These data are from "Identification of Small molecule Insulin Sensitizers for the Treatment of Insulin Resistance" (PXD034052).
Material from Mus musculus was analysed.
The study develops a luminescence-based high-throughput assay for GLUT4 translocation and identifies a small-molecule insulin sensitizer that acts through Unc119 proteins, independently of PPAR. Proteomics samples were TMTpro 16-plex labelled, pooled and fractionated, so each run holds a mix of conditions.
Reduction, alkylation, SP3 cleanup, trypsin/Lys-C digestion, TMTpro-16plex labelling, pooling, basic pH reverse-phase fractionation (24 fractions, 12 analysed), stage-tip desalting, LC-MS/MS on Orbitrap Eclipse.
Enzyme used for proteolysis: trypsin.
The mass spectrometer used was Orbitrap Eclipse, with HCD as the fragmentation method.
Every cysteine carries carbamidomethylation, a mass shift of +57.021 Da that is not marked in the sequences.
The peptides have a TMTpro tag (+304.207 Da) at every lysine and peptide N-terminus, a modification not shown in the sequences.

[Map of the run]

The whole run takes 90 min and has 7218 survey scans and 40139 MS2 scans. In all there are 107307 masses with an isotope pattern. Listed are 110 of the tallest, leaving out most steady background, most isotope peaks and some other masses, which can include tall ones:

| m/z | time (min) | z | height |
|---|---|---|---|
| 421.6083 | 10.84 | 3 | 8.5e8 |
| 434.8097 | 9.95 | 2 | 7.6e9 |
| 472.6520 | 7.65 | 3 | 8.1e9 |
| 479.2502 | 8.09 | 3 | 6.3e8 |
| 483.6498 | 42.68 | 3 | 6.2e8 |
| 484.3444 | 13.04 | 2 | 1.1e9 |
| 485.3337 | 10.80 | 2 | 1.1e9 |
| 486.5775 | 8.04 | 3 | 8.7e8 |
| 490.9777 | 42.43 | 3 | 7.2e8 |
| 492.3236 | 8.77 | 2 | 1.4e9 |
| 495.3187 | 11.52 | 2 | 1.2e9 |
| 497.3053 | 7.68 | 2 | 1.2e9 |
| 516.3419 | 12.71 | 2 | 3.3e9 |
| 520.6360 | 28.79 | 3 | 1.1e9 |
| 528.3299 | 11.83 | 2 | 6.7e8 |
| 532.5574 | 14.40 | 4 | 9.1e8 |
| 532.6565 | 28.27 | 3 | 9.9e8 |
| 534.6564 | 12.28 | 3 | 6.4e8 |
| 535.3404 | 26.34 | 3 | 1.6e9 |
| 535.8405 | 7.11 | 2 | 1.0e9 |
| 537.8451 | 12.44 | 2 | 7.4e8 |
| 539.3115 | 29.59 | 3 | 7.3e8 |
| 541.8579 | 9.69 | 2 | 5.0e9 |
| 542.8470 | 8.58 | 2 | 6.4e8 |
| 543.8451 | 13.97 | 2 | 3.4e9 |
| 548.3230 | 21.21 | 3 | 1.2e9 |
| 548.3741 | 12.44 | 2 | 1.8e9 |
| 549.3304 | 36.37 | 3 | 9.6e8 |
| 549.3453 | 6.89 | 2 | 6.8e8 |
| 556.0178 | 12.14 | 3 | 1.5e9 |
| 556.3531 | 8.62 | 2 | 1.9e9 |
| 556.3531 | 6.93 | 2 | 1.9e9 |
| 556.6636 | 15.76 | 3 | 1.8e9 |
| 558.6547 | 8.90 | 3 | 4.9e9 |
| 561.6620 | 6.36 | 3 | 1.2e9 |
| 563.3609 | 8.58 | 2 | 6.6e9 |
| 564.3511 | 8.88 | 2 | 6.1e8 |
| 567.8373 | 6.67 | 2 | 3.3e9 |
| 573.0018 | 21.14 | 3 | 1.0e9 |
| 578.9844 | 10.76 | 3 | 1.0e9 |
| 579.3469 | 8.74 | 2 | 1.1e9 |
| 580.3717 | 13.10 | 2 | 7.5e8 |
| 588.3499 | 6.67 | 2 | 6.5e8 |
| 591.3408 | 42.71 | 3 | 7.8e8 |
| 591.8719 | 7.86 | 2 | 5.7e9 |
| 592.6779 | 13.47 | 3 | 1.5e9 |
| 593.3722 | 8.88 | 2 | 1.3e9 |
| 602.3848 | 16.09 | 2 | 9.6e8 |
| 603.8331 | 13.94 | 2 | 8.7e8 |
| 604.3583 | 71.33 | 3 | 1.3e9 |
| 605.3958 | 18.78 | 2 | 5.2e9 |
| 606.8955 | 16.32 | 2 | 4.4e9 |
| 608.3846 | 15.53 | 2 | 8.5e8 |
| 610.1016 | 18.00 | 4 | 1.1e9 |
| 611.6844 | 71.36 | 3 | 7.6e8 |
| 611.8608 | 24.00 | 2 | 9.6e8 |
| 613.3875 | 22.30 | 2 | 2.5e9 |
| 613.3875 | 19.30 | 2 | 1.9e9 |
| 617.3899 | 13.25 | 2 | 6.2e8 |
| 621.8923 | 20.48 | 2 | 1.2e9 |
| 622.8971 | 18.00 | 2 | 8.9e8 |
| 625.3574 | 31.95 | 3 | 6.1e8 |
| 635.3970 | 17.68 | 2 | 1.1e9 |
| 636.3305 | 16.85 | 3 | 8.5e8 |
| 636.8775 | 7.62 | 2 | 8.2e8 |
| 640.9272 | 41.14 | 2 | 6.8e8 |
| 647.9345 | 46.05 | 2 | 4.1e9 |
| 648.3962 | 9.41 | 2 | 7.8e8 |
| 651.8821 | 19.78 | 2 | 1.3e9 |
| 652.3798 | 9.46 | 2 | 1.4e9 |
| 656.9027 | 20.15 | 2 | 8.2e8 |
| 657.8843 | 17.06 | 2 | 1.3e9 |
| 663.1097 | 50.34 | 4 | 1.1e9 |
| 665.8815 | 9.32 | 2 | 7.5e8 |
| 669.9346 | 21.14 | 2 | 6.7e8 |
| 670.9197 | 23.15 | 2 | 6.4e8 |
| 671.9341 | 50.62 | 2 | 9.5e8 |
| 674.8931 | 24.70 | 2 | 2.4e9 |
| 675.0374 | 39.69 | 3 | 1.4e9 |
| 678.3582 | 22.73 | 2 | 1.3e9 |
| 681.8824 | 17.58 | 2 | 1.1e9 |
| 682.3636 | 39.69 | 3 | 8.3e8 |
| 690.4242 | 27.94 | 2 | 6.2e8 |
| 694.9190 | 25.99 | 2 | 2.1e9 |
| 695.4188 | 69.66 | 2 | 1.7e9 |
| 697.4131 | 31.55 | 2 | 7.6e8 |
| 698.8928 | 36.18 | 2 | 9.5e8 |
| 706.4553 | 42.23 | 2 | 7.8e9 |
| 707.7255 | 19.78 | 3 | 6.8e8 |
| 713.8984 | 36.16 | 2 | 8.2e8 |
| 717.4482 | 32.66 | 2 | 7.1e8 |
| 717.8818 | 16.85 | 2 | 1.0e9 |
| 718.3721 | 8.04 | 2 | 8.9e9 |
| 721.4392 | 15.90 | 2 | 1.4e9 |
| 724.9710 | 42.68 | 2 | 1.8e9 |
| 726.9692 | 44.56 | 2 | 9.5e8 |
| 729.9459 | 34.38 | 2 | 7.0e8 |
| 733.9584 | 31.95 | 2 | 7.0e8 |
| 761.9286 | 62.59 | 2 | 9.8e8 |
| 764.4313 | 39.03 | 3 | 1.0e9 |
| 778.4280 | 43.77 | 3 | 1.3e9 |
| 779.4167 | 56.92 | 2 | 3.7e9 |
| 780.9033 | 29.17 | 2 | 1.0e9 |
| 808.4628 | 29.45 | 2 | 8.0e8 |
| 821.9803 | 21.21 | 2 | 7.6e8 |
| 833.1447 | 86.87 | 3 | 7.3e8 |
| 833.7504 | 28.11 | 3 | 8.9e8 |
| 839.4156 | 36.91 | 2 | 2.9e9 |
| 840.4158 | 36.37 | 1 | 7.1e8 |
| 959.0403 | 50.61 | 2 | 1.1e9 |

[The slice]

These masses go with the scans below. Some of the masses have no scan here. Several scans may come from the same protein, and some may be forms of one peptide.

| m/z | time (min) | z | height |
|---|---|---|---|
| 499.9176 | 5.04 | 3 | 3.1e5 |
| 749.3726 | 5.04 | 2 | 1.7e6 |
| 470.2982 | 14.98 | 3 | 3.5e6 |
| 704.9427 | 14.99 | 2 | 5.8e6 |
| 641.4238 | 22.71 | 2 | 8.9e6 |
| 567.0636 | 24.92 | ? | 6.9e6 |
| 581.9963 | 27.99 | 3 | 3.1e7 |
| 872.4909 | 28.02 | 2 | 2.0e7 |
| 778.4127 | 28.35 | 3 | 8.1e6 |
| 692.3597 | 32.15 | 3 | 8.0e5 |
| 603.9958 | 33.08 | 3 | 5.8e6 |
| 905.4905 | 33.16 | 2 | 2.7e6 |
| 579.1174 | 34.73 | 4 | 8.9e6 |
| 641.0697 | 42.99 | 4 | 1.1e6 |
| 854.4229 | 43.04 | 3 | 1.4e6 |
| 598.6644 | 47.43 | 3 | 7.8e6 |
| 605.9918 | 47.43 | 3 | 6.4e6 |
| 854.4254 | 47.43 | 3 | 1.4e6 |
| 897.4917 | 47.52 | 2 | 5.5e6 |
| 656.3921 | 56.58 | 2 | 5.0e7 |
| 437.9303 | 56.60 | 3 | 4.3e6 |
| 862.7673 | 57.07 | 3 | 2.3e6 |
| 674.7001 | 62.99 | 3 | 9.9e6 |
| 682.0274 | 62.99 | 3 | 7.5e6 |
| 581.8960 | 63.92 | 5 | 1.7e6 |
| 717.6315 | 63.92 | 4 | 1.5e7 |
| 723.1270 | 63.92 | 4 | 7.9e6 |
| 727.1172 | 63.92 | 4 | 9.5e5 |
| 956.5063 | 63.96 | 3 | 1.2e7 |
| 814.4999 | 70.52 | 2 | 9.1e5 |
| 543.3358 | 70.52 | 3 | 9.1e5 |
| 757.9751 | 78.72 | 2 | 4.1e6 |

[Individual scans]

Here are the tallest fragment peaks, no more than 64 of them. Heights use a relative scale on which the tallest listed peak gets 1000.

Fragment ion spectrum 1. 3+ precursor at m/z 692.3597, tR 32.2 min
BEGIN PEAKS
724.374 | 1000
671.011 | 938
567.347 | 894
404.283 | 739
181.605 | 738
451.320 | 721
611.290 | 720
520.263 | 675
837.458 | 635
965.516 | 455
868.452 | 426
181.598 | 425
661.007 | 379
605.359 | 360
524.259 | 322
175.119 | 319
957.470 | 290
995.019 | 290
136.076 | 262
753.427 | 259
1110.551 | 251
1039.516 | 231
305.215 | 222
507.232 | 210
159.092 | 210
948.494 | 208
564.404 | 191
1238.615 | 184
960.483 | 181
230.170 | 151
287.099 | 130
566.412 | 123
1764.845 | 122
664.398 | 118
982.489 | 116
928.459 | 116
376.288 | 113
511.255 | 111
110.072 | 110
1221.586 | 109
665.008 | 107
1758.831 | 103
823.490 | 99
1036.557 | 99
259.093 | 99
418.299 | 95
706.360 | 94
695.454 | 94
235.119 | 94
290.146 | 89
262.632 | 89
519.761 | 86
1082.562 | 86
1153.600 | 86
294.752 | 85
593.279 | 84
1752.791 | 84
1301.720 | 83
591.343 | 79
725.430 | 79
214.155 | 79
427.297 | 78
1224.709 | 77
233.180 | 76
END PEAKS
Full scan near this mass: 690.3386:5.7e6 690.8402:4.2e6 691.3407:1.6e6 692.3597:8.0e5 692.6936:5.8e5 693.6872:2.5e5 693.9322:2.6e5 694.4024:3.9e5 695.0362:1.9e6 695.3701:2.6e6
Matched peaks: 175.119 (y1); 290.146 (y2); 524.259 (y4); 262.632 (y4++); 611.290 (y5); 724.374 (y6); 837.458 (y7); 965.516 (y8); 1036.557 (y9); 404.283 (b1); 567.347 (b2); 753.427 (b3); 868.452 (b4); 982.489 (b5); 1039.516 (b6); 1110.551 (b7); 1238.615 (b8); 507.232 (y4-NH3); 593.279 (y5-H2O); 706.360 (y6-H2O); 948.494 (y8-NH3); 1221.586 (b8-NH3); 376.288 (a1); 725.430 (a3); 1082.562 (a7); 235.119 (internal PH); 287.099 (internal DNG); 110.072 (Imm-H); 136.076 (Imm-Y); 159.092 (Imm-W); 305.215 (tag ion)
First choice: VYWDNGAQIISPHDR
How sure: 0.99
Source protein: Phosphopentomutase (Pgm2, Q7TSV4)

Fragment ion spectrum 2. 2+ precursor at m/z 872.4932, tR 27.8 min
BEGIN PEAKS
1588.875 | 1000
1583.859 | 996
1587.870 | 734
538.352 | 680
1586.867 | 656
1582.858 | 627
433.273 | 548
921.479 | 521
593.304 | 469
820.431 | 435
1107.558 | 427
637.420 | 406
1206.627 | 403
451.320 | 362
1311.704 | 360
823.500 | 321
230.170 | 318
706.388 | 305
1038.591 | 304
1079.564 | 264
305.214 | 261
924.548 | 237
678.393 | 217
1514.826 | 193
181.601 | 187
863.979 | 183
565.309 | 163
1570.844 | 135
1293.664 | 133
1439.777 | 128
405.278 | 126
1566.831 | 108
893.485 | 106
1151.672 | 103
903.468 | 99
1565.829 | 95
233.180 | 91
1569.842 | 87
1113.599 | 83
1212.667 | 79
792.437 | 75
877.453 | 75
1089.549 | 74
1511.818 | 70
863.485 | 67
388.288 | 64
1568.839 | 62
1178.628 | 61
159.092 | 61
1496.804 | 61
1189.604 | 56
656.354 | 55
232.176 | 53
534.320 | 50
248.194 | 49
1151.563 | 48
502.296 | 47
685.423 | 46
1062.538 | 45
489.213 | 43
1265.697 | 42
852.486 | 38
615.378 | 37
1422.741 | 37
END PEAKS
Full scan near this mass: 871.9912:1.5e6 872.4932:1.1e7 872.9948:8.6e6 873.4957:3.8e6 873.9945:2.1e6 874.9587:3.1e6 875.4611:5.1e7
Matched peaks: 451.320 (y1); 538.352 (y2); 637.420 (y3); 823.500 (y4); 924.548 (y5); 1038.591 (y6); 1151.672 (y7); 1311.704 (y8); 656.354 (y8++); 433.273 (b1); 593.304 (b2); 706.388 (b3); 820.431 (b4); 921.479 (b5); 1107.558 (b6); 1206.627 (b7); 1293.664 (b8); 903.468 (b5-H2O); 1089.549 (b6-H2O); 1189.604 (b7-NH3); 405.278 (a1); 565.309 (a2); 678.393 (a3); 792.437 (a4); 893.485 (a5); 1079.564 (a6); 1178.628 (a7); 863.485 (parent-H2O++); 863.979 (parent-NH3++); 489.213 (internal CINT); 159.092 (Imm-W); 305.214 (tag ion)
First choice: QCINTWVSK
How sure: 0.99
Source protein: R86 (Serpinb9b, Q9DAV6)

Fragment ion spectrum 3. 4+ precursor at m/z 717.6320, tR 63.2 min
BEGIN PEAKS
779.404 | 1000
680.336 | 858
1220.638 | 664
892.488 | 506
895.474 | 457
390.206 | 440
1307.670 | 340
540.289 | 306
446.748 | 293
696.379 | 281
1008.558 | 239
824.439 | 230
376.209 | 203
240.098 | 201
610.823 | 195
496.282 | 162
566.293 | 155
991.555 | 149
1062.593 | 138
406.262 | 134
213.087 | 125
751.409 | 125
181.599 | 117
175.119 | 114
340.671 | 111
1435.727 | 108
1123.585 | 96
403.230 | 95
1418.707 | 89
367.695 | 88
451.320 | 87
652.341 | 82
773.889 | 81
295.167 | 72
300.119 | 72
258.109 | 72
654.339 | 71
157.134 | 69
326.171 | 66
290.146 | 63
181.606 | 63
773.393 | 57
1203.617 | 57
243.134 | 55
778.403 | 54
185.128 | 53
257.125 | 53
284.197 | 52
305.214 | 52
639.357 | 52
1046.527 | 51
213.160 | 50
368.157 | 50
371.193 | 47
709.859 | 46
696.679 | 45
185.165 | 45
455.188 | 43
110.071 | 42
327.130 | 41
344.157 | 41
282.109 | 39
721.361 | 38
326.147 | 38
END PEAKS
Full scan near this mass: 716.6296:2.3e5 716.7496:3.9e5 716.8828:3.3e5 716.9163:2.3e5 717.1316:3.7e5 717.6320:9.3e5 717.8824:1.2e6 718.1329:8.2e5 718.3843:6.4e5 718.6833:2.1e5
Matched peaks: 175.119 (y1); 290.146 (y2); 403.230 (y3); 540.289 (y4); 639.357 (y5); 696.379 (y6); 824.439 (y7); 895.474 (y8); 1008.558 (y9); 1123.585 (y10); 1220.638 (y11); 610.823 (y11++); 1307.670 (y12); 654.339 (y12++); 1435.727 (y13); 406.262 (b1); 566.293 (b2); 680.336 (b3); 779.404 (b4); 892.488 (b5); 991.555 (b6); 1062.593 (b7); 1203.617 (y11-NH3); 1418.707 (y13-NH3); 709.859 (y13-NH3++); 773.393 (y14-H2O++); 773.889 (y14-NH3++); 652.341 (a3); 751.409 (a4); 157.134 (internal AL-CO); 185.128 (internal AL); 185.165 (internal VL-CO); 213.087 (internal PD); 213.160 (internal VL); 240.098 (internal EQ-H2O); 243.134 (internal LE); 257.125 (internal QQ); 258.109 (internal EQ); 282.109 (internal SPD-H2O); 284.197 (internal LVA); 300.119 (internal SPD); 326.147 (internal QQS-H2O); 326.171 (internal PDI); 344.157 (internal QQS); 371.193 (internal LEQ); 110.071 (Imm-H); 305.214 (tag ion)
First choice: TCNVLVALEQQSPDIAQGVHLDR
How sure: 0.99
Source protein: S-adenosylmethionine synthase isoform type-2 (Mat2a, Q3THS6)

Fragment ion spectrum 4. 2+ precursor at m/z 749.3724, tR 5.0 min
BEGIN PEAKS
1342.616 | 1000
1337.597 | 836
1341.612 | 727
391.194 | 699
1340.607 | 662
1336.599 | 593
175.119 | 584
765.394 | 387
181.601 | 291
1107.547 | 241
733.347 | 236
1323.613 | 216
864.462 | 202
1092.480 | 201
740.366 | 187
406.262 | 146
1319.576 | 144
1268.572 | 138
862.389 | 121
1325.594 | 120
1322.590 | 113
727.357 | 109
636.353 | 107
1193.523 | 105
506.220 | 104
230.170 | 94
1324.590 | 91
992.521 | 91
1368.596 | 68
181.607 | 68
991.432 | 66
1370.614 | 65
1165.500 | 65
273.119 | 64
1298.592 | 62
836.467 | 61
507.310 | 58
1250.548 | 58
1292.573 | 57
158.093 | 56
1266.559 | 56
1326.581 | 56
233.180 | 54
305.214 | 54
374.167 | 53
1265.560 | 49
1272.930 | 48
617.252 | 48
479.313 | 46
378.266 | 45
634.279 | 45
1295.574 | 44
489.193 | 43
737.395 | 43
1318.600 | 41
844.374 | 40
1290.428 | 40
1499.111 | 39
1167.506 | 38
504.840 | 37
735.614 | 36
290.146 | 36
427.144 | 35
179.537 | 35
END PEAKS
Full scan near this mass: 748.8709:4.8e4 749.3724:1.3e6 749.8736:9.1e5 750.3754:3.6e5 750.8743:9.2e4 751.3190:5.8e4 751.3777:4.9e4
Matched peaks: 175.119 (y1); 290.146 (y2); 391.194 (y3); 506.220 (y4); 634.279 (y5); 733.347 (y6); 862.389 (y7); 991.432 (y8); 1092.480 (y9); 406.262 (b1); 507.310 (b2); 636.353 (b3); 765.394 (b4); 864.462 (b5); 992.521 (b6); 1107.547 (b7); 1323.613 (b9); 158.093 (y1-NH3); 273.119 (y2-NH3); 374.167 (y3-NH3); 489.193 (y4-NH3); 617.252 (y5-NH3); 844.374 (y7-H2O); 378.266 (a1); 479.313 (a2); 737.395 (a4); 836.467 (a5); 740.366 (parent-H2O++); 305.214 (tag ion)
First choice: TTEEVQDTDR
How sure: 0.99
Source protein: Protein OS-9 (Os9, Q8K2C7)

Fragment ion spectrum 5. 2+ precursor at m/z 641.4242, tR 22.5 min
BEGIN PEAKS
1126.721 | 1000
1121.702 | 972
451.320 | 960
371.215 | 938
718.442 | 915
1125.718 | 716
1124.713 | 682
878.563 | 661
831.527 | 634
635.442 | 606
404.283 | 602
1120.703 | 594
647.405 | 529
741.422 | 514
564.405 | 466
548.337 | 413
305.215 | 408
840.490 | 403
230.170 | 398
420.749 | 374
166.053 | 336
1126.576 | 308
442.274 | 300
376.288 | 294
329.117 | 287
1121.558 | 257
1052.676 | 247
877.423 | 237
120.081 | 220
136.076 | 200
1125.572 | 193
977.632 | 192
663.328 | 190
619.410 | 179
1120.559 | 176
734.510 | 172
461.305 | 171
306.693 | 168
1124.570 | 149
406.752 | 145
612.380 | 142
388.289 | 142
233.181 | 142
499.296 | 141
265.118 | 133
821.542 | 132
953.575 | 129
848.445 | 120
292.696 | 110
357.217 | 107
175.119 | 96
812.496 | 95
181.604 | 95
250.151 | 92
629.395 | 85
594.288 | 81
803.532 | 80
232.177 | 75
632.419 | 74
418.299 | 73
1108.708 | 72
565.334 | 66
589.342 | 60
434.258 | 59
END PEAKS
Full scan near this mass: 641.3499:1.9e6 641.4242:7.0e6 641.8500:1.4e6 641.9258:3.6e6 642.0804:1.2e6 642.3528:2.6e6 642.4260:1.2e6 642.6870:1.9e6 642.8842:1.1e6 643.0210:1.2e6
Matched peaks: 451.320 (y1); 564.405 (y2); 635.442 (y3); 734.510 (y4); 821.542 (y5); 878.563 (y6); 404.283 (b1); 461.305 (b2); 548.337 (b3); 647.405 (b4); 718.442 (b5); 831.527 (b6); 803.532 (y5-H2O); 629.395 (b4-H2O); 376.288 (a1); 619.410 (a4); 632.419 (parent-H2O++); 305.215 (tag ion)
First choice: VGSVAIK
How sure: 0.98
Source protein: Sphingomyelin phosphodiesterase (Smpd1, Q04519)

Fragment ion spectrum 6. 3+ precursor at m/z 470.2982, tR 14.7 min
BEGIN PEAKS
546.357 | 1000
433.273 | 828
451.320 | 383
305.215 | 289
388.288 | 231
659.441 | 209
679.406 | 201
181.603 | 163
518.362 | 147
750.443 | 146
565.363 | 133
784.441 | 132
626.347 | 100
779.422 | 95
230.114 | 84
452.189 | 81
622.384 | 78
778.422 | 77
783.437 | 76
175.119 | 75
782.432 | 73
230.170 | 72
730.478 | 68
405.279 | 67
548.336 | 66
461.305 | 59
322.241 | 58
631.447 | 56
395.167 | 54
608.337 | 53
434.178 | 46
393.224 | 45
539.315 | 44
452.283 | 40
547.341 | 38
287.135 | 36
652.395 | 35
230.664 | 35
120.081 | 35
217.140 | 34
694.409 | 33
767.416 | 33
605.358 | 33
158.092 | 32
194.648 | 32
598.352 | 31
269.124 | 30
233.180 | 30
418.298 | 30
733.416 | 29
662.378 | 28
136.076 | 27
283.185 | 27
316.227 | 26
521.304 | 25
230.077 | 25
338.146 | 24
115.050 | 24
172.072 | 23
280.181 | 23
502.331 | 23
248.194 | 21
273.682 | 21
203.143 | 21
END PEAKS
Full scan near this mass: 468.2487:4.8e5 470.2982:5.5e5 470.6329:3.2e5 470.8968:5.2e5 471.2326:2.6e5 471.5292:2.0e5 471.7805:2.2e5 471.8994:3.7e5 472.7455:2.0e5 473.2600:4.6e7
Matched peaks: 451.320 (y1); 565.363 (y2); 283.185 (y2++); 622.384 (y3); 679.406 (y4); 750.443 (y5); 433.273 (b1); 546.357 (b2); 659.441 (b3); 730.478 (b4); 548.336 (y2-NH3); 605.358 (y3-NH3); 662.378 (y4-NH3); 733.416 (y5-NH3); 405.279 (a1); 518.362 (a2); 631.447 (a3); 115.050 (internal GG); 172.072 (internal GN); 305.215 (tag ion)
First choice: QLIAGGNK
How sure: 0.99
Source protein: Phosphopentomutase (Pgm2, Q7TSV4)

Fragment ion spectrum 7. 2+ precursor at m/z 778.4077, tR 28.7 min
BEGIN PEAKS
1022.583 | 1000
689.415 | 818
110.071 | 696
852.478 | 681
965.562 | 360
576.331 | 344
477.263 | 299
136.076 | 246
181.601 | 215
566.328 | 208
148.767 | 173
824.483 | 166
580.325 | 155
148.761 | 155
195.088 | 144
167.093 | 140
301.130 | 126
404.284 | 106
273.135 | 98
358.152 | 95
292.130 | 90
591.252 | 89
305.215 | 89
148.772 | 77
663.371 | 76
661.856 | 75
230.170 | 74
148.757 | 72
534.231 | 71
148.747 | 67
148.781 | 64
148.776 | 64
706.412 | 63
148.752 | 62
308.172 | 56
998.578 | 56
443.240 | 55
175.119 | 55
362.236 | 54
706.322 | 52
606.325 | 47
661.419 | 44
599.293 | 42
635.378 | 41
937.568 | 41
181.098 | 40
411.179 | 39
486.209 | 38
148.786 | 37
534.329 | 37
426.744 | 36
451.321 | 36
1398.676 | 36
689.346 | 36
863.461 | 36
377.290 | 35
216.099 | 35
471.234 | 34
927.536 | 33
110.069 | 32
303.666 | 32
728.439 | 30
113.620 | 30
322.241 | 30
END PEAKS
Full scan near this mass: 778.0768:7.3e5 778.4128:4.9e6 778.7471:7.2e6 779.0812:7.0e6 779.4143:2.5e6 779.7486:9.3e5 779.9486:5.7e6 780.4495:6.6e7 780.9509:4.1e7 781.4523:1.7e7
Matched peaks: 534.231 (y4); 591.252 (y5); 362.236 (b1); 477.263 (b2); 576.331 (b3); 689.415 (b4); 852.478 (b5); 965.562 (b6); 1022.583 (b7); 580.325 (b8++); 661.856 (b9++); 216.099 (y2-H2O); 661.419 (a4); 824.483 (a5); 937.568 (a6); 167.093 (internal GH-CO); 195.088 (internal GH); 273.135 (internal HY-CO); 292.130 (internal YQ); 301.130 (internal HY); 308.172 (internal LGH); 358.152 (internal GHY); 471.234 (internal YLGH); 486.209 (internal GHYQ); 110.071 (Imm-H); 136.076 (Imm-Y); 305.215 (tag ion)
First choice: GDVLYLGHYQS
How sure: 0.99
Source protein: Protein OS-9 (Os9, Q8K2C7)

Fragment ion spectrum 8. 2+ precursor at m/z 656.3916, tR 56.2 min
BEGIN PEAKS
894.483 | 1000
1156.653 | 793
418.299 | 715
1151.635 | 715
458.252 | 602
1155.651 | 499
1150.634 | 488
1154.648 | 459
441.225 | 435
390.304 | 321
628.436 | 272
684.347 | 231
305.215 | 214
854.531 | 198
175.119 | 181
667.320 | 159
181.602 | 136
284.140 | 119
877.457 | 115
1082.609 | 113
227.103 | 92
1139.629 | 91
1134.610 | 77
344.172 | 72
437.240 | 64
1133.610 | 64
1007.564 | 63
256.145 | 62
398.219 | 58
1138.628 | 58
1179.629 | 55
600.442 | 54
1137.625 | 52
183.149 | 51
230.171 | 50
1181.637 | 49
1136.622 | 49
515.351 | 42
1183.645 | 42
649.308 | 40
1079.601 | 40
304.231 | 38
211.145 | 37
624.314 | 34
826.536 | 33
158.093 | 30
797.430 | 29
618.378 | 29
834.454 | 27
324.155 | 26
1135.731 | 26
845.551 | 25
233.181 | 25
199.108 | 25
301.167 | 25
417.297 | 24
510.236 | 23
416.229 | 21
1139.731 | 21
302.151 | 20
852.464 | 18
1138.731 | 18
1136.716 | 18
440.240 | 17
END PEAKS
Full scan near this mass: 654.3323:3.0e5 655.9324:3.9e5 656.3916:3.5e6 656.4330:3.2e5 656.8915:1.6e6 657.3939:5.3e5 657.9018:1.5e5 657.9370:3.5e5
Matched peaks: 175.119 (y1); 458.252 (y3); 684.347 (y5); 797.430 (y6); 894.483 (y7); 418.299 (b1); 515.351 (b2); 628.436 (b3); 854.531 (b5); 158.093 (y1-NH3); 344.172 (y2-NH3); 440.240 (y3-H2O); 441.225 (y3-NH3); 667.320 (y5-NH3); 877.457 (y7-NH3); 390.304 (a1); 600.442 (a3); 826.536 (a5); 183.149 (internal PL-CO); 199.108 (internal PE-CO); 211.145 (internal PL); 227.103 (internal PE); 256.145 (internal PW-CO); 284.140 (internal PW); 324.155 (internal PEP); 437.240 (internal PLPE); 510.236 (internal PEPW); 305.215 (tag ion)
First choice: LPLPEPWR
How sure: 0.95
Source protein: MYG1 exonuclease (Myg1, Q9JK81)

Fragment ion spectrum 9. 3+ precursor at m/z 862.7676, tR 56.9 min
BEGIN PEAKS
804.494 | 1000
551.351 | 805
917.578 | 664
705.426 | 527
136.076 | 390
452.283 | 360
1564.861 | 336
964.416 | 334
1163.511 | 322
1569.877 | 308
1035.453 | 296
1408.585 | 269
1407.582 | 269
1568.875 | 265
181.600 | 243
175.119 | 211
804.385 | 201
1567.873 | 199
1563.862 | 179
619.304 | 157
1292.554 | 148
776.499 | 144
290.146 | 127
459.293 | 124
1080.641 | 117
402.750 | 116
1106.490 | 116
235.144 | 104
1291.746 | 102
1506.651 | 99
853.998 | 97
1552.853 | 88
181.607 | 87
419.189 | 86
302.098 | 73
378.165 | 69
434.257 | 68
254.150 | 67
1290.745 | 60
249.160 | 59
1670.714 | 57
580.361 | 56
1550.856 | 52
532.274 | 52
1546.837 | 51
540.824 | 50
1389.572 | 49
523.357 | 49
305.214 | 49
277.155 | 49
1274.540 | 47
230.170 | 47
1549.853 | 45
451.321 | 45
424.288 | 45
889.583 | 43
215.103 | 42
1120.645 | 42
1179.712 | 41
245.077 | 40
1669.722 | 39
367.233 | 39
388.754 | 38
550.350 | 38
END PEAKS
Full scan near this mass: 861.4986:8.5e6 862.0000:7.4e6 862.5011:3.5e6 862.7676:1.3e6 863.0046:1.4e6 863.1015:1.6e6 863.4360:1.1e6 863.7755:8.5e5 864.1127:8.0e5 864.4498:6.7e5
Matched peaks: 175.119 (y1); 290.146 (y2); 419.189 (y3); 532.274 (y4); 619.304 (y5); 804.385 (y7); 964.416 (y8); 1035.453 (y9); 1106.490 (y10); 1163.511 (y11); 1292.554 (y12); 1407.582 (y13); 1506.651 (y14); 1669.722 (y15); 452.283 (b1); 551.351 (b2); 705.426 (b4); 804.494 (b5); 917.578 (b6); 1080.641 (b7); 1179.712 (b8); 1274.540 (y12-H2O); 1389.572 (y13-H2O); 424.288 (a1); 523.357 (a2); 776.499 (a5); 889.583 (a6); 215.103 (internal VD); 245.077 (internal DE); 249.160 (internal IY-CO); 254.150 (internal VPG); 277.155 (internal IY); 302.098 (internal DEG); 367.233 (internal PGVI); 378.165 (internal YVD); 136.076 (Imm-Y); 305.214 (tag ion); 1408.585 (y13 iso1); 1670.714 (y15 iso1)
First choice: FVPGVIYVDEGAACGQSLEDR
How sure: 0.99
Source protein: Cytoplasmic tRNA 2-thiolation protein 2 (Ctu2, Q3U308)

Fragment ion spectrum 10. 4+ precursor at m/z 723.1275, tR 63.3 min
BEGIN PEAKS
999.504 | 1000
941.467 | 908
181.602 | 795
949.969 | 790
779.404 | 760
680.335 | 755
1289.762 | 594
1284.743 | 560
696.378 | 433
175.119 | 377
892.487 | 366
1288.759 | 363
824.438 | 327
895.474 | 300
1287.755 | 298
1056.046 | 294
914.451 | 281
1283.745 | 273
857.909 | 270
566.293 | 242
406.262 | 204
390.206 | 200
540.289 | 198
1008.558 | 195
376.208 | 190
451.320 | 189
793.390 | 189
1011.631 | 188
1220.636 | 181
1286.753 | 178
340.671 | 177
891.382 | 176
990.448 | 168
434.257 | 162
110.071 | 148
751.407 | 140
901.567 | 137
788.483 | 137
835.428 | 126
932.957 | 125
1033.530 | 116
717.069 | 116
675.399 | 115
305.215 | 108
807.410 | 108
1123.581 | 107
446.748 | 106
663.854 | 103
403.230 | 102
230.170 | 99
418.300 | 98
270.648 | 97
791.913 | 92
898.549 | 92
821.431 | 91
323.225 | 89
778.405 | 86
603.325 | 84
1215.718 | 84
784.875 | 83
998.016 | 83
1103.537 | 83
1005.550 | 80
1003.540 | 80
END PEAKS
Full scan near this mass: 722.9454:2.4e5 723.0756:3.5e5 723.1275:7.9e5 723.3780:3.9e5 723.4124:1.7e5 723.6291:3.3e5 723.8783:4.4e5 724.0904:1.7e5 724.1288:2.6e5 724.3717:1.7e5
Compared with scan 3, this peptide measures about 21.98 Da heavier. Recurring here: scan 3's y3, y4, y6, y7, y8, y9, y10 and y11.
Matched peaks: 175.119 (y1); 403.230 (y3); 540.289 (y4); 270.648 (y4++); 696.378 (y6); 824.438 (y7); 895.474 (y8); 1008.558 (y9); 1123.581 (y10); 1220.636 (y11); 857.909 (y15++); 914.451 (y16++); 949.969 (y17++); 999.504 (y18++); 1056.046 (y19++); 406.262 (b1); 566.293 (b2); 680.335 (b3); 779.404 (b4); 892.487 (b5); 807.410 (y7-NH3); 751.407 (a4); 110.071 (Imm-H); 305.215 (tag ion)
First choice: TCNVLVALEQQSPDIAQGVHLDR, carrying a sodium ion in place of a proton (+21.982 Da) at an undetermined site
How sure: 0.90
Source protein: S-adenosylmethionine synthase isoform type-2 (Mat2a, Q3THS6)

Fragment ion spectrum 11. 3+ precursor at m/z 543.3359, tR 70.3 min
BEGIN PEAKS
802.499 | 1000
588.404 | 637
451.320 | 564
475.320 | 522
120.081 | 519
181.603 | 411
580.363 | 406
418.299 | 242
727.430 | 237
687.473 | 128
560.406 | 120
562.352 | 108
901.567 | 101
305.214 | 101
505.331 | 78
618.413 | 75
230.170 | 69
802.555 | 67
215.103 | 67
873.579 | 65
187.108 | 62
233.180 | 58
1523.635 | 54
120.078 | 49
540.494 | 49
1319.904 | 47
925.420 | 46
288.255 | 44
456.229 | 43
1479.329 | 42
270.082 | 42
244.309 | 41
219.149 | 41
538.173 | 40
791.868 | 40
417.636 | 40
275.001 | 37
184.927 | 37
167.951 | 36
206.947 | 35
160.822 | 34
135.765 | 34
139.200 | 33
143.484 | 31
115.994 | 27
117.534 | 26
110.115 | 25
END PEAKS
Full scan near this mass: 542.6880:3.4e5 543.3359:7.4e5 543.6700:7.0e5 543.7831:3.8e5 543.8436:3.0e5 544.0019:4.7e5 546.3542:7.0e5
Matched peaks: 451.320 (y1); 580.363 (y2); 727.430 (y3); 418.299 (b1); 475.320 (b2); 588.404 (b3); 687.473 (b4); 802.499 (b5); 901.567 (b6); 562.352 (y2-H2O); 560.406 (a3); 873.579 (a6); 187.108 (internal VD-CO); 215.103 (internal VD); 120.081 (Imm-F); 305.214 (tag ion)
First choice: LGIVDVFEK
How sure: 0.99
Source protein: R86 (Serpinb9b, Q9DAV6)

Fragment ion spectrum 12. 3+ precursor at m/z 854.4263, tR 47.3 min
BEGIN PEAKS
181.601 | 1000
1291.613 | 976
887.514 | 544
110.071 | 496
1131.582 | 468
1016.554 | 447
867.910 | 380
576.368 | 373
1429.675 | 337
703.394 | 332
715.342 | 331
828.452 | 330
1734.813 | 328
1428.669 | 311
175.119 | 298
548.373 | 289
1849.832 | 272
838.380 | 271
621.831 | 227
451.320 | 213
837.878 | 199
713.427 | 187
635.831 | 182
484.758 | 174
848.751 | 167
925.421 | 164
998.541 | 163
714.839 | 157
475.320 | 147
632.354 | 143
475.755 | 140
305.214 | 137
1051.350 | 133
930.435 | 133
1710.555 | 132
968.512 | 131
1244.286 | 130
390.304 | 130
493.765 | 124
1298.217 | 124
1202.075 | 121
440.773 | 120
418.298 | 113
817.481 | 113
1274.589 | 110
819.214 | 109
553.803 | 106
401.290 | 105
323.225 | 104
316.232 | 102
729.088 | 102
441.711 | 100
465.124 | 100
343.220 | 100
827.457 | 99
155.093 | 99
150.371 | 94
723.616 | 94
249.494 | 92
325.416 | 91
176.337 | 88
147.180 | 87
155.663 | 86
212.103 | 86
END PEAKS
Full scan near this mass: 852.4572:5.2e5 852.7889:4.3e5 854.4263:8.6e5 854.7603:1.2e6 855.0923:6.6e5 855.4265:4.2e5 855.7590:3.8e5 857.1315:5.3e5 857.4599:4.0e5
Matched peaks: 175.119 (y1); 401.290 (y3); 632.354 (y5); 703.394 (y6); 887.514 (y8); 1016.554 (y9); 1131.582 (y10); 1291.613 (y11); 1428.669 (y12); 714.839 (y12++); 418.298 (b1); 475.320 (b2); 576.368 (b3); 713.427 (b4); 828.452 (b5); 493.765 (b7++); 635.831 (b9++); 837.878 (b12++); 998.541 (y9-H2O); 1274.589 (y11-NH3); 968.512 (b7-H2O); 484.758 (b7-H2O++); 390.304 (a1); 548.373 (a3); 848.751 (parent-NH3+++); 110.071 (Imm-H); 305.214 (tag ion); 838.380 (b12++ iso1); 1429.675 (y12 iso1)
First choice: IGTHN(deam)GTFHCDEALACALLR
How sure: 0.95
Source protein: MYG1 exonuclease (Myg1, Q9JK81)

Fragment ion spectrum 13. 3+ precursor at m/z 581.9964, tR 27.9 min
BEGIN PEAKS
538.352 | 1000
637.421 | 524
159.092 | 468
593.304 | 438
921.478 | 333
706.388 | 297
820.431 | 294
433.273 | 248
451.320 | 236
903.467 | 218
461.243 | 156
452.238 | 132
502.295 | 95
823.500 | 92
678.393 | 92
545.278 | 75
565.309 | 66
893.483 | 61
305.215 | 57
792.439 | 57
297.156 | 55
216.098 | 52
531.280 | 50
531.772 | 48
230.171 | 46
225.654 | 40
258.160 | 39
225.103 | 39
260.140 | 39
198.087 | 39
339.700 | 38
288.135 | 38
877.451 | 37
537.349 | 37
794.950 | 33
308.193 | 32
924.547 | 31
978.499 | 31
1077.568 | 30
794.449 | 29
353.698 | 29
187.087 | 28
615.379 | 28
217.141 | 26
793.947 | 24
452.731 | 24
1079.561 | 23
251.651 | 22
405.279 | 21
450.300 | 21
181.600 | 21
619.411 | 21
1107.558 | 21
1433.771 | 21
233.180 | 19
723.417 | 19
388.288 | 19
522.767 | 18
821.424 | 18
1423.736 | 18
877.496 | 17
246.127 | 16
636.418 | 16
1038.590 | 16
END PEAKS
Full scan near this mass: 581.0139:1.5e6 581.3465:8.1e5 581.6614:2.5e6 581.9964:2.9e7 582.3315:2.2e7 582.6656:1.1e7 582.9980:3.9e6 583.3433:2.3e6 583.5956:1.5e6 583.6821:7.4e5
The same neutral mass as scan 2, at another charge and at about the same time. The peaks in common include that scan's b5, b6, y1, y2, y3, y4, y5 and y6.
Matched peaks: 451.320 (y1); 538.352 (y2); 637.421 (y3); 823.500 (y4); 924.547 (y5); 1038.590 (y6); 433.273 (b1); 593.304 (b2); 706.388 (b3); 820.431 (b4); 921.478 (b5); 1107.558 (b6); 619.411 (y3-H2O); 903.467 (b5-H2O); 405.279 (a1); 565.309 (a2); 678.393 (a3); 792.439 (a4); 893.483 (a5); 1079.561 (a6); 198.087 (internal NT-H2O); 216.098 (internal NT); 260.140 (internal TW-CO); 288.135 (internal TW); 159.092 (Imm-W); 305.215 (tag ion)
First choice: QCINTWVSK
How sure: 0.99
Source protein: R86 (Serpinb9b, Q9DAV6)

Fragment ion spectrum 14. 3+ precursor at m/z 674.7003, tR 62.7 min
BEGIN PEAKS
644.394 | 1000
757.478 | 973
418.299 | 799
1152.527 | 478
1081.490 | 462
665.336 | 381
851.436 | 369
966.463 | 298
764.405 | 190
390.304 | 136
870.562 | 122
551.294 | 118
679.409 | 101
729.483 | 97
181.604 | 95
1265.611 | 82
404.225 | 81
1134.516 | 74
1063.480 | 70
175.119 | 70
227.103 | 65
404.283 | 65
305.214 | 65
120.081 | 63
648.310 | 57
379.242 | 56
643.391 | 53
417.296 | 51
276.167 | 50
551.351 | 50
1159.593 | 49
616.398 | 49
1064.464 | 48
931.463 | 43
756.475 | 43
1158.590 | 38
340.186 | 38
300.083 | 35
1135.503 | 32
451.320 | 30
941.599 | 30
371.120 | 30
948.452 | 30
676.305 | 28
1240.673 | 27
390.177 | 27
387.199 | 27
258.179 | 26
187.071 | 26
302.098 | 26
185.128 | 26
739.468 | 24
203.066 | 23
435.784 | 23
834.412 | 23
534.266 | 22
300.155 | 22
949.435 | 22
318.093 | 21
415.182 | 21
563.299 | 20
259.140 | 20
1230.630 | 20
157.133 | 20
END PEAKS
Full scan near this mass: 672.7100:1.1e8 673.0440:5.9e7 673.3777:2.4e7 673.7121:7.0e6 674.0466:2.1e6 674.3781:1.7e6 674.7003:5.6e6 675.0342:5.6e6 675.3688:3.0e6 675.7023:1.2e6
Matched peaks: 175.119 (y1); 276.167 (y2); 404.225 (y3); 551.294 (y4); 665.336 (y5); 764.405 (y6); 851.436 (y7); 966.463 (y8); 1081.490 (y9); 1152.527 (y10); 1265.611 (y11); 418.299 (b1); 644.394 (b3); 757.478 (b4); 870.562 (b5); 941.599 (b6); 259.140 (y2-NH3); 387.199 (y3-NH3); 534.266 (y4-NH3); 648.310 (y5-NH3); 834.412 (y7-NH3); 948.452 (y8-H2O); 949.435 (y8-NH3); 1063.480 (y9-H2O); 1064.464 (y9-NH3); 1134.516 (y10-H2O); 1135.503 (y10-NH3); 739.468 (b4-H2O); 1240.673 (b9-H2O); 390.304 (a1); 616.398 (a3); 729.483 (a4); 157.133 (internal LA-CO); 185.128 (internal LA); 187.071 (internal AD); 203.066 (internal DS); 227.103 (internal PE); 300.083 (internal DDS-H2O); 300.155 (internal LAD); 302.098 (internal ADD); 318.093 (internal DDS); 340.186 (internal PEL); 390.177 (internal NFQ); 415.182 (internal LADD); 120.081 (Imm-F); 305.214 (tag ion)
First choice: IPELLADDSVNFQTR
How sure: 0.99
Source protein: R86 (Serpinb9b, Q9DAV6)

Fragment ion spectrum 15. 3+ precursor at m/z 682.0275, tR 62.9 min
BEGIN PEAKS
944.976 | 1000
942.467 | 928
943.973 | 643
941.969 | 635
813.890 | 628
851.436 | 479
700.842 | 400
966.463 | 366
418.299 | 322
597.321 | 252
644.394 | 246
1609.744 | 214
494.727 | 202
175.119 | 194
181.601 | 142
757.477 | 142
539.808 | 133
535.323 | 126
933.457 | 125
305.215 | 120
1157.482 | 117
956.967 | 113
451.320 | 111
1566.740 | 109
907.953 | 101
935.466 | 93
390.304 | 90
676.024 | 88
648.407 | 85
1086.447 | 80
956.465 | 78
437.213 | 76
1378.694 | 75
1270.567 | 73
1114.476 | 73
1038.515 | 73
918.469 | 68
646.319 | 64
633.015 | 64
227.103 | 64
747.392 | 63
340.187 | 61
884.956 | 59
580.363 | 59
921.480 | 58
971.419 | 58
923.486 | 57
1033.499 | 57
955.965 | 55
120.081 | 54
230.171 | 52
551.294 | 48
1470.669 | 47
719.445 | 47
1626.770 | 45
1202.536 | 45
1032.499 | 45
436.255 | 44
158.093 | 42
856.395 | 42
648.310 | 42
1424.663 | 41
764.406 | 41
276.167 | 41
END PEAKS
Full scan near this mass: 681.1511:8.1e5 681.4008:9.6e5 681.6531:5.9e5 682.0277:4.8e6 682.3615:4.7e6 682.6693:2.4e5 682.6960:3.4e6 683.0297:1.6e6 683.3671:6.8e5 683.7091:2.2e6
Compared with scan 14, this peptide measures about 21.98 Da heavier. Shared peaks include scan 14's b3, b4, y1, y2, y4, y6, y7 and y8.
Matched peaks: 175.119 (y1); 276.167 (y2); 551.294 (y4); 764.406 (y6); 851.436 (y7); 966.463 (y8); 700.842 (y12++); 1626.770 (y14); 813.890 (y14++); 418.299 (b1); 644.394 (b3); 757.477 (b4); 158.093 (y1-NH3); 648.310 (y5-NH3); 1086.447 (y9-NH3); 1157.482 (y10-NH3); 1270.567 (y11-NH3); 1609.744 (y14-NH3); 390.304 (a1); 676.024 (parent-H2O+++); 340.187 (internal PEL); 120.081 (Imm-F); 305.215 (tag ion)
First choice: IPELLADDSVNFQTR and a sodium ion in place of a proton (+21.982 Da), position not fixed by the fragments
How sure: 0.90
Source protein: R86 (Serpinb9b, Q9DAV6)

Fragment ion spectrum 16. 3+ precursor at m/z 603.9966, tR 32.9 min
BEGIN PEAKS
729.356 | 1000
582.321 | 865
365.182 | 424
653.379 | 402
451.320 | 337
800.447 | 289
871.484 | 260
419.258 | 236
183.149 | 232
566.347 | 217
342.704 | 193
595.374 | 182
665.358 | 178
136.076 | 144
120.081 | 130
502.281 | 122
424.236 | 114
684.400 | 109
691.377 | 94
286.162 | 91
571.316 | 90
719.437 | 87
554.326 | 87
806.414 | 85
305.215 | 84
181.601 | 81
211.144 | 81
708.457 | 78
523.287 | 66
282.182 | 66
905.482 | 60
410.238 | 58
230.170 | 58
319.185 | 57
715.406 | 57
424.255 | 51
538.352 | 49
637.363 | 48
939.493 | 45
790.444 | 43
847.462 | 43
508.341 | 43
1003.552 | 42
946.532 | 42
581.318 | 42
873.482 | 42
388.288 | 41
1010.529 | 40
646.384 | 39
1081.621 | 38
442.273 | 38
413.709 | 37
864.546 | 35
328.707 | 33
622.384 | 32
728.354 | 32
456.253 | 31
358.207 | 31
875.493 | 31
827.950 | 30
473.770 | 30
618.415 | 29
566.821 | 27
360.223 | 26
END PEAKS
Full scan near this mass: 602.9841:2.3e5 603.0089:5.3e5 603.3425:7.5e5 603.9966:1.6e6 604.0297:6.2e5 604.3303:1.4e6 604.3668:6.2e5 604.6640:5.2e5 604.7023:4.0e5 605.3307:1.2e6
Matched peaks: 451.320 (y1); 566.347 (y2); 653.379 (y3); 800.447 (y4); 871.484 (y5); 1081.621 (y7); 419.258 (b1); 582.321 (b2); 729.356 (b3); 939.493 (b5); 1010.529 (b6); 665.358 (b3-CH4SO); 875.493 (b5-CH4SO); 946.532 (b6-CH4SO); 554.326 (a2); 183.149 (internal PL-CO); 211.144 (internal PL); 282.182 (internal PLA); 120.081 (Imm-F); 136.076 (Imm-Y); 305.215 (tag ion)
First choice: NYM(ox)PLAFSDK
How sure: 0.99
Source protein: Isoform 2 of Dynactin subunit 4 (Dctn4, Q8CBY8-2)

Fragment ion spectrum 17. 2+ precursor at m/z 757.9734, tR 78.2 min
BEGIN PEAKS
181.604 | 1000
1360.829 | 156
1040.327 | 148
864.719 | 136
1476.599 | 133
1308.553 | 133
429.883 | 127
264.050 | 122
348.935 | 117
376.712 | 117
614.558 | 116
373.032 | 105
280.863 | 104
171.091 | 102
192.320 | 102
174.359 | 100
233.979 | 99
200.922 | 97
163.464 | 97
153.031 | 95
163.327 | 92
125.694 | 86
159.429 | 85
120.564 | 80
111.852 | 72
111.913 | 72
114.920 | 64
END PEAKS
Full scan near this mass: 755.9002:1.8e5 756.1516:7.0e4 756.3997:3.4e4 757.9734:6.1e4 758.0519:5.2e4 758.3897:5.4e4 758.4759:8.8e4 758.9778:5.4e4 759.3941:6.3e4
Matched peaks: nothing assigned
First choice: no peptide assigned

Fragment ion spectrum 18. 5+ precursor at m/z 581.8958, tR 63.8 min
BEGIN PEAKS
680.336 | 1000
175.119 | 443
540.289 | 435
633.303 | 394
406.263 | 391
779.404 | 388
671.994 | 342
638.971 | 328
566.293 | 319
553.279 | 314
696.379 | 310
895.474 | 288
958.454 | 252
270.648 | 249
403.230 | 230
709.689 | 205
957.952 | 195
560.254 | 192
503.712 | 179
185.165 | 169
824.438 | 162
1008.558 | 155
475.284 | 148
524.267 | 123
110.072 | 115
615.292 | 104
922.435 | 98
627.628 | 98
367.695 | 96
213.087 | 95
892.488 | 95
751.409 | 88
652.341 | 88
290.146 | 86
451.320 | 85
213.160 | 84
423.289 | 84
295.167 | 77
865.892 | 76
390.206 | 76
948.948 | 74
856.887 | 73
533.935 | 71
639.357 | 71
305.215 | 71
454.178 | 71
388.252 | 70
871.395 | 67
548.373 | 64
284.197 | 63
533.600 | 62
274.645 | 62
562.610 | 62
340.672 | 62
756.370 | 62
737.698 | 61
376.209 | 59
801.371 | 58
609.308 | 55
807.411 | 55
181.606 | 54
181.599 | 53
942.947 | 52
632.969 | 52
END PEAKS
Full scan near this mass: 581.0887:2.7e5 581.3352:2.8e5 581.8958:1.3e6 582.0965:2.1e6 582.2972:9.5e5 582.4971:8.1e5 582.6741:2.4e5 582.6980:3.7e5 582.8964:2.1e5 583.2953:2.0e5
Compared with scan 3, the neutral mass is about 37.94 Da heavier. The peaks in common include that scan's y2, y3, y4, y5, y6, y7, y8 and y9.
Matched peaks: 175.119 (y1); 290.146 (y2); 403.230 (y3); 540.289 (y4); 270.648 (y4++); 639.357 (y5); 696.379 (y6); 824.438 (y7); 895.474 (y8); 1008.558 (y9); 801.371 (y14++); 865.892 (y15++); 922.435 (y16++); 615.292 (y16+++); 957.952 (y17++); 638.971 (y17+++); 671.994 (y18+++); 709.689 (y19+++); 406.263 (b1); 566.293 (b2); 680.336 (b3); 779.404 (b4); 892.488 (b5); 807.411 (y7-NH3); 856.887 (y15-H2O++); 948.948 (y17-H2O++); 652.341 (a3); 751.409 (a4); 185.165 (internal VL-CO); 213.160 (internal VL); 284.197 (internal LVA); 110.072 (Imm-H); 305.215 (tag ion); 958.454 (y17++ iso1)
First choice: TCNVLVALEQQSPDIAQGVHLDR + a calcium ion in place of two protons (+37.947 Da) (site open)
How sure: 0.90
Source protein: S-adenosylmethionine synthase isoform type-2 (Mat2a, Q3THS6)

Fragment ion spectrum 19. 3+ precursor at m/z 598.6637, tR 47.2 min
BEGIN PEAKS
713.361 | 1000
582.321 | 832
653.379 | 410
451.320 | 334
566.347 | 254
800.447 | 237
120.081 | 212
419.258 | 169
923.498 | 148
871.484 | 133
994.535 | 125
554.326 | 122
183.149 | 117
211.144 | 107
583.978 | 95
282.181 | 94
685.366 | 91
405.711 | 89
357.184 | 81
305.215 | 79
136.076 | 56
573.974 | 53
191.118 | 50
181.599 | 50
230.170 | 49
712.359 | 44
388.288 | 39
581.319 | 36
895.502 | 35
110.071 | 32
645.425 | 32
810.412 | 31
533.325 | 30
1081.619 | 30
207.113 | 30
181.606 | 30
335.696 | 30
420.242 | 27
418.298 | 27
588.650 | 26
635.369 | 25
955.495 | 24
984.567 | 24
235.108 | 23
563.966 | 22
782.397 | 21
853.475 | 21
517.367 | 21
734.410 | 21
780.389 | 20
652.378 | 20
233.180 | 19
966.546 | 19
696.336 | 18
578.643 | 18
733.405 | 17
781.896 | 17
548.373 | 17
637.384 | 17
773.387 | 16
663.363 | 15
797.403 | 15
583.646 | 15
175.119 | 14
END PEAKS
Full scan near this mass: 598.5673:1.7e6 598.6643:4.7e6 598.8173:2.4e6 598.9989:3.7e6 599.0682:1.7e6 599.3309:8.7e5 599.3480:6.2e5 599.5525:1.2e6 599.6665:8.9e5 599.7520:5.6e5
Compared with scan 16, the neutral mass is about 16.00 Da lighter. Recurring here: that scan's b1, b2, y1, y2, y3, y4, y5 and y7. Shifted by that mass: that scan's b3 to 713.361, b5 to 923.498, b6 to 994.535.
Matched peaks: 451.320 (y1); 566.347 (y2); 653.379 (y3); 800.447 (y4); 871.484 (y5); 984.567 (y6); 1081.619 (y7); 419.258 (b1); 582.321 (b2); 713.361 (b3); 810.412 (b4); 923.498 (b5); 994.535 (b6); 635.369 (y3-H2O); 853.475 (y5-H2O); 696.336 (b3-NH3); 554.326 (a2); 685.366 (a3); 895.502 (a5); 966.546 (a6); 183.149 (internal PL-CO); 207.113 (internal FS-CO); 211.144 (internal PL); 235.108 (internal FS); 282.181 (internal PLA); 120.081 (Imm-F); 136.076 (Imm-Y); 305.215 (tag ion)
First choice: NYMPLAFSDK
How sure: 0.99
Source protein: Isoform 2 of Dynactin subunit 4 (Dctn4, Q8CBY8-2)

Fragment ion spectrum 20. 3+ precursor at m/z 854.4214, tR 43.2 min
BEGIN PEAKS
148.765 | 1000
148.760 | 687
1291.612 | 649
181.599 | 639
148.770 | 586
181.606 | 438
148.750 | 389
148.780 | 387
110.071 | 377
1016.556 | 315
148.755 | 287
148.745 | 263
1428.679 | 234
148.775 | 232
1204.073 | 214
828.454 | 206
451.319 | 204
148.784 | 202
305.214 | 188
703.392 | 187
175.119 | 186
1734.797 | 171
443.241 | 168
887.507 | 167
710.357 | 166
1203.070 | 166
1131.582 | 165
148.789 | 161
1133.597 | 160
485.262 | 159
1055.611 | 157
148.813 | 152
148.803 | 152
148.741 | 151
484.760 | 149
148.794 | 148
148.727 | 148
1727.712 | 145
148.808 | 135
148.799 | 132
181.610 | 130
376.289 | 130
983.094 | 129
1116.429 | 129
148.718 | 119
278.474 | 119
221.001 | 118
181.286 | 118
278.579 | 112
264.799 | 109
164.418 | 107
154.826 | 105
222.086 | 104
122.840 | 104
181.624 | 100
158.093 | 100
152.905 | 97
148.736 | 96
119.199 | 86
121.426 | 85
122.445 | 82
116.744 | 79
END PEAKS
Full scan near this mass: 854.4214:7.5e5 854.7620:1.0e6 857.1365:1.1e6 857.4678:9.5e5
The same precursor as scan 12, but 4 min earlier. The peaks in common include scan 12's b5, y1, y6, y8, y9, y10, y11 and y12.
Matched peaks: 175.119 (y1); 703.392 (y6); 887.507 (y8); 1016.556 (y9); 1131.582 (y10); 1291.612 (y11); 1428.679 (y12); 828.454 (b5); 443.241 (b6++); 1133.597 (b8); 158.093 (y1-NH3); 484.760 (b7-H2O++); 110.071 (Imm-H); 305.214 (tag ion); 485.262 (b7-H2O++ iso1)
First choice: IGTHN(deam)GTFHCDEALACALLR
How sure: 0.85
Could also be: another sequence or form, 0.15
Source protein: MYG1 exonuclease (Myg1, Q9JK81)

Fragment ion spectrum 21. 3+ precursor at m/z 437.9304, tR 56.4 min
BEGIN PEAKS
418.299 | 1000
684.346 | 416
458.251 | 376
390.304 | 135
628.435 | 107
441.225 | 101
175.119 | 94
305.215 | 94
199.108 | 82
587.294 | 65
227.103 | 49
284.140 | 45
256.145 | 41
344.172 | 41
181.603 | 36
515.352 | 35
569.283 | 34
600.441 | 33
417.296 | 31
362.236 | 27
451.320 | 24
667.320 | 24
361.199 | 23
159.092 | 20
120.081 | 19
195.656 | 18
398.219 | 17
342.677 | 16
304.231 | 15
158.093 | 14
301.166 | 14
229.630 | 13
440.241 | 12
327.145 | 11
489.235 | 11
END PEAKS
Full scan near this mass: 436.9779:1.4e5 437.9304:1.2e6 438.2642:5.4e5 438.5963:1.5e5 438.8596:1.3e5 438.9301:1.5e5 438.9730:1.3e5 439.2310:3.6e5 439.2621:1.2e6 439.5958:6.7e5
The same neutral mass as scan 8, at another charge and at about the same time. The peaks in common include scan 8's b1, b2, b3, y1, y3 and y5.
Matched peaks: 175.119 (y1); 361.199 (y2); 458.251 (y3); 229.630 (y3++); 587.294 (y4); 684.346 (y5); 342.677 (y5++); 418.299 (b1); 515.352 (b2); 628.435 (b3); 158.093 (y1-NH3); 344.172 (y2-NH3); 440.241 (y3-H2O); 441.225 (y3-NH3); 569.283 (y4-H2O); 667.320 (y5-NH3); 390.304 (a1); 600.441 (a3); 199.108 (internal PE-CO); 227.103 (internal PE); 256.145 (internal PW-CO); 284.140 (internal PW); 159.092 (Imm-W); 305.215 (tag ion)
First choice: LPLPEPWR
How sure: 0.99
Source protein: MYG1 exonuclease (Myg1, Q9JK81)

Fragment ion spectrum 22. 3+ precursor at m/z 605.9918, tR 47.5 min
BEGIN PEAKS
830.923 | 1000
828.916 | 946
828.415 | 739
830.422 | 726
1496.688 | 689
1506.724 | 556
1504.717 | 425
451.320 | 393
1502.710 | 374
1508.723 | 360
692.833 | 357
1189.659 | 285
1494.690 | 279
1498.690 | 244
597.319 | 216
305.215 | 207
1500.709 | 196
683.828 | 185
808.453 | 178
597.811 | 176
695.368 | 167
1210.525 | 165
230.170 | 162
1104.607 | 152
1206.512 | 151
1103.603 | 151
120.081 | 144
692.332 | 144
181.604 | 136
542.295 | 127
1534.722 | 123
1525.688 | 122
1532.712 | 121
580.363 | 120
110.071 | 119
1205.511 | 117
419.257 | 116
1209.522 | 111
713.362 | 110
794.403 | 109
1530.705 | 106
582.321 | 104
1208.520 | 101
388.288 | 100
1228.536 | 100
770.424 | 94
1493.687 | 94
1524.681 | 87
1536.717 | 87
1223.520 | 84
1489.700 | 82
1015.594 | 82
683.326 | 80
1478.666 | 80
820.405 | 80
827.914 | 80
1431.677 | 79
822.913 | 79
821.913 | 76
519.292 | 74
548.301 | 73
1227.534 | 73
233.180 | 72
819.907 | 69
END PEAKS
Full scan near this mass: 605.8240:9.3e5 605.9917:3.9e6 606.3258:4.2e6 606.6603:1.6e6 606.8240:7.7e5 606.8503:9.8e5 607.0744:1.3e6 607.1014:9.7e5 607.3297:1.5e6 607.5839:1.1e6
Matched peaks: nothing assigned
First choice: none found

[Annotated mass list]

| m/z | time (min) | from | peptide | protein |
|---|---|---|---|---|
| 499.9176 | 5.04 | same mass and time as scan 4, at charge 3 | TTEEVQDTDR | Os9 |
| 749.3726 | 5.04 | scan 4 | TTEEVQDTDR | Os9 |
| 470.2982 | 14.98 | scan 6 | QLIAGGNK | Pgm2 |
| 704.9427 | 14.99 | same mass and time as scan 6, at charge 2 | QLIAGGNK | Pgm2 |
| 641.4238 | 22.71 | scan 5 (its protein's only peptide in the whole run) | VGSVAIK | Smpd1 (rests on one peptide) |
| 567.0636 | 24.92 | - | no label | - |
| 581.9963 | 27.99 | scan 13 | QCINTWVSK | Serpinb9b |
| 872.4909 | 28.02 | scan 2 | QCINTWVSK | Serpinb9b |
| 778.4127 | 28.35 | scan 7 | GDVLYLGHYQS | Os9 |
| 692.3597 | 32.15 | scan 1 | VYWDNGAQIISPHDR | Pgm2 |
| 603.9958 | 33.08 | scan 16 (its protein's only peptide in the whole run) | NYM(ox)PLAFSDK | Dctn4 (rests on one peptide) |
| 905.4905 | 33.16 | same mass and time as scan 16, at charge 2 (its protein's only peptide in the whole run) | NYM(ox)PLAFSDK | Dctn4 (rests on one peptide) |
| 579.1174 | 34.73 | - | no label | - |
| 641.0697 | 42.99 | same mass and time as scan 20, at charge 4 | IGTHN(deam)GTFHCDEALACALLR | Myg1 |
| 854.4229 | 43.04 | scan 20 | IGTHN(deam)GTFHCDEALACALLR | Myg1 |
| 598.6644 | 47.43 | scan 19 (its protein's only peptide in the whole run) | NYMPLAFSDK | Dctn4 (rests on one peptide) |
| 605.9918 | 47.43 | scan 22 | no label | - |
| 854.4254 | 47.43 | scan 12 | IGTHN(deam)GTFHCDEALACALLR | Myg1 |
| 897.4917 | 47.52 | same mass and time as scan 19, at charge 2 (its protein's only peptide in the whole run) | NYMPLAFSDK | Dctn4 (rests on one peptide) |
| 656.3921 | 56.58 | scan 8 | LPLPEPWR | Myg1 |
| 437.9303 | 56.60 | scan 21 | LPLPEPWR | Myg1 |
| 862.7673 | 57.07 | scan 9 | FVPGVIYVDEGAACGQSLEDR | Ctu2 |
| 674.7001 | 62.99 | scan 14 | IPELLADDSVNFQTR | Serpinb9b |
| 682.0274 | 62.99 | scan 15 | IPELLADDSVNFQTR + a sodium ion in place of a proton (+21.982 Da) (site open) | Serpinb9b |
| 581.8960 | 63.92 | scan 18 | TCNVLVALEQQSPDIAQGVHLDR + a calcium ion in place of two protons (+37.947 Da) (site open) | Mat2a |
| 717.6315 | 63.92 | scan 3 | TCNVLVALEQQSPDIAQGVHLDR | Mat2a |
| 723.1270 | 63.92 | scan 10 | TCNVLVALEQQSPDIAQGVHLDR with a sodium ion in place of a proton (+21.982 Da) (unlocalised) | Mat2a |
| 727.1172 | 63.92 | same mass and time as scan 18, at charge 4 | TCNVLVALEQQSPDIAQGVHLDR and a calcium ion in place of two protons (+37.947 Da), position not fixed by the fragments | Mat2a |
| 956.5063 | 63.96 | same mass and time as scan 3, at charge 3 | TCNVLVALEQQSPDIAQGVHLDR | Mat2a |
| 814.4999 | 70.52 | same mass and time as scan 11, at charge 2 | LGIVDVFEK | Serpinb9b |
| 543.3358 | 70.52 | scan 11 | LGIVDVFEK | Serpinb9b |
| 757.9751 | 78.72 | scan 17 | no label | - |

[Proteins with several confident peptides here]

- Scans 1 and 6: 2 peptides of Phosphopentomutase (Pgm2, Q7TSV4). These scans cover residues 45-52 and 184-198 of its 620 residues.
- Scans 2, 11, 13, 14 and 15: 3 peptides of R86 (Serpinb9b, Q9DAV6). These scans cover residues 130-138, 144-158 and 287-295 of its 377 residues.
- Scans 4 and 7: 2 peptides of Protein OS-9 (Os9, Q8K2C7). These scans cover residues 140-150 and 272-281 of its 672 residues.
- Scans 8, 12, 20 and 21: 2 peptides of MYG1 exonuclease (Myg1, Q9JK81). These scans cover residues 46-65 and 316-323 of its 380 residues.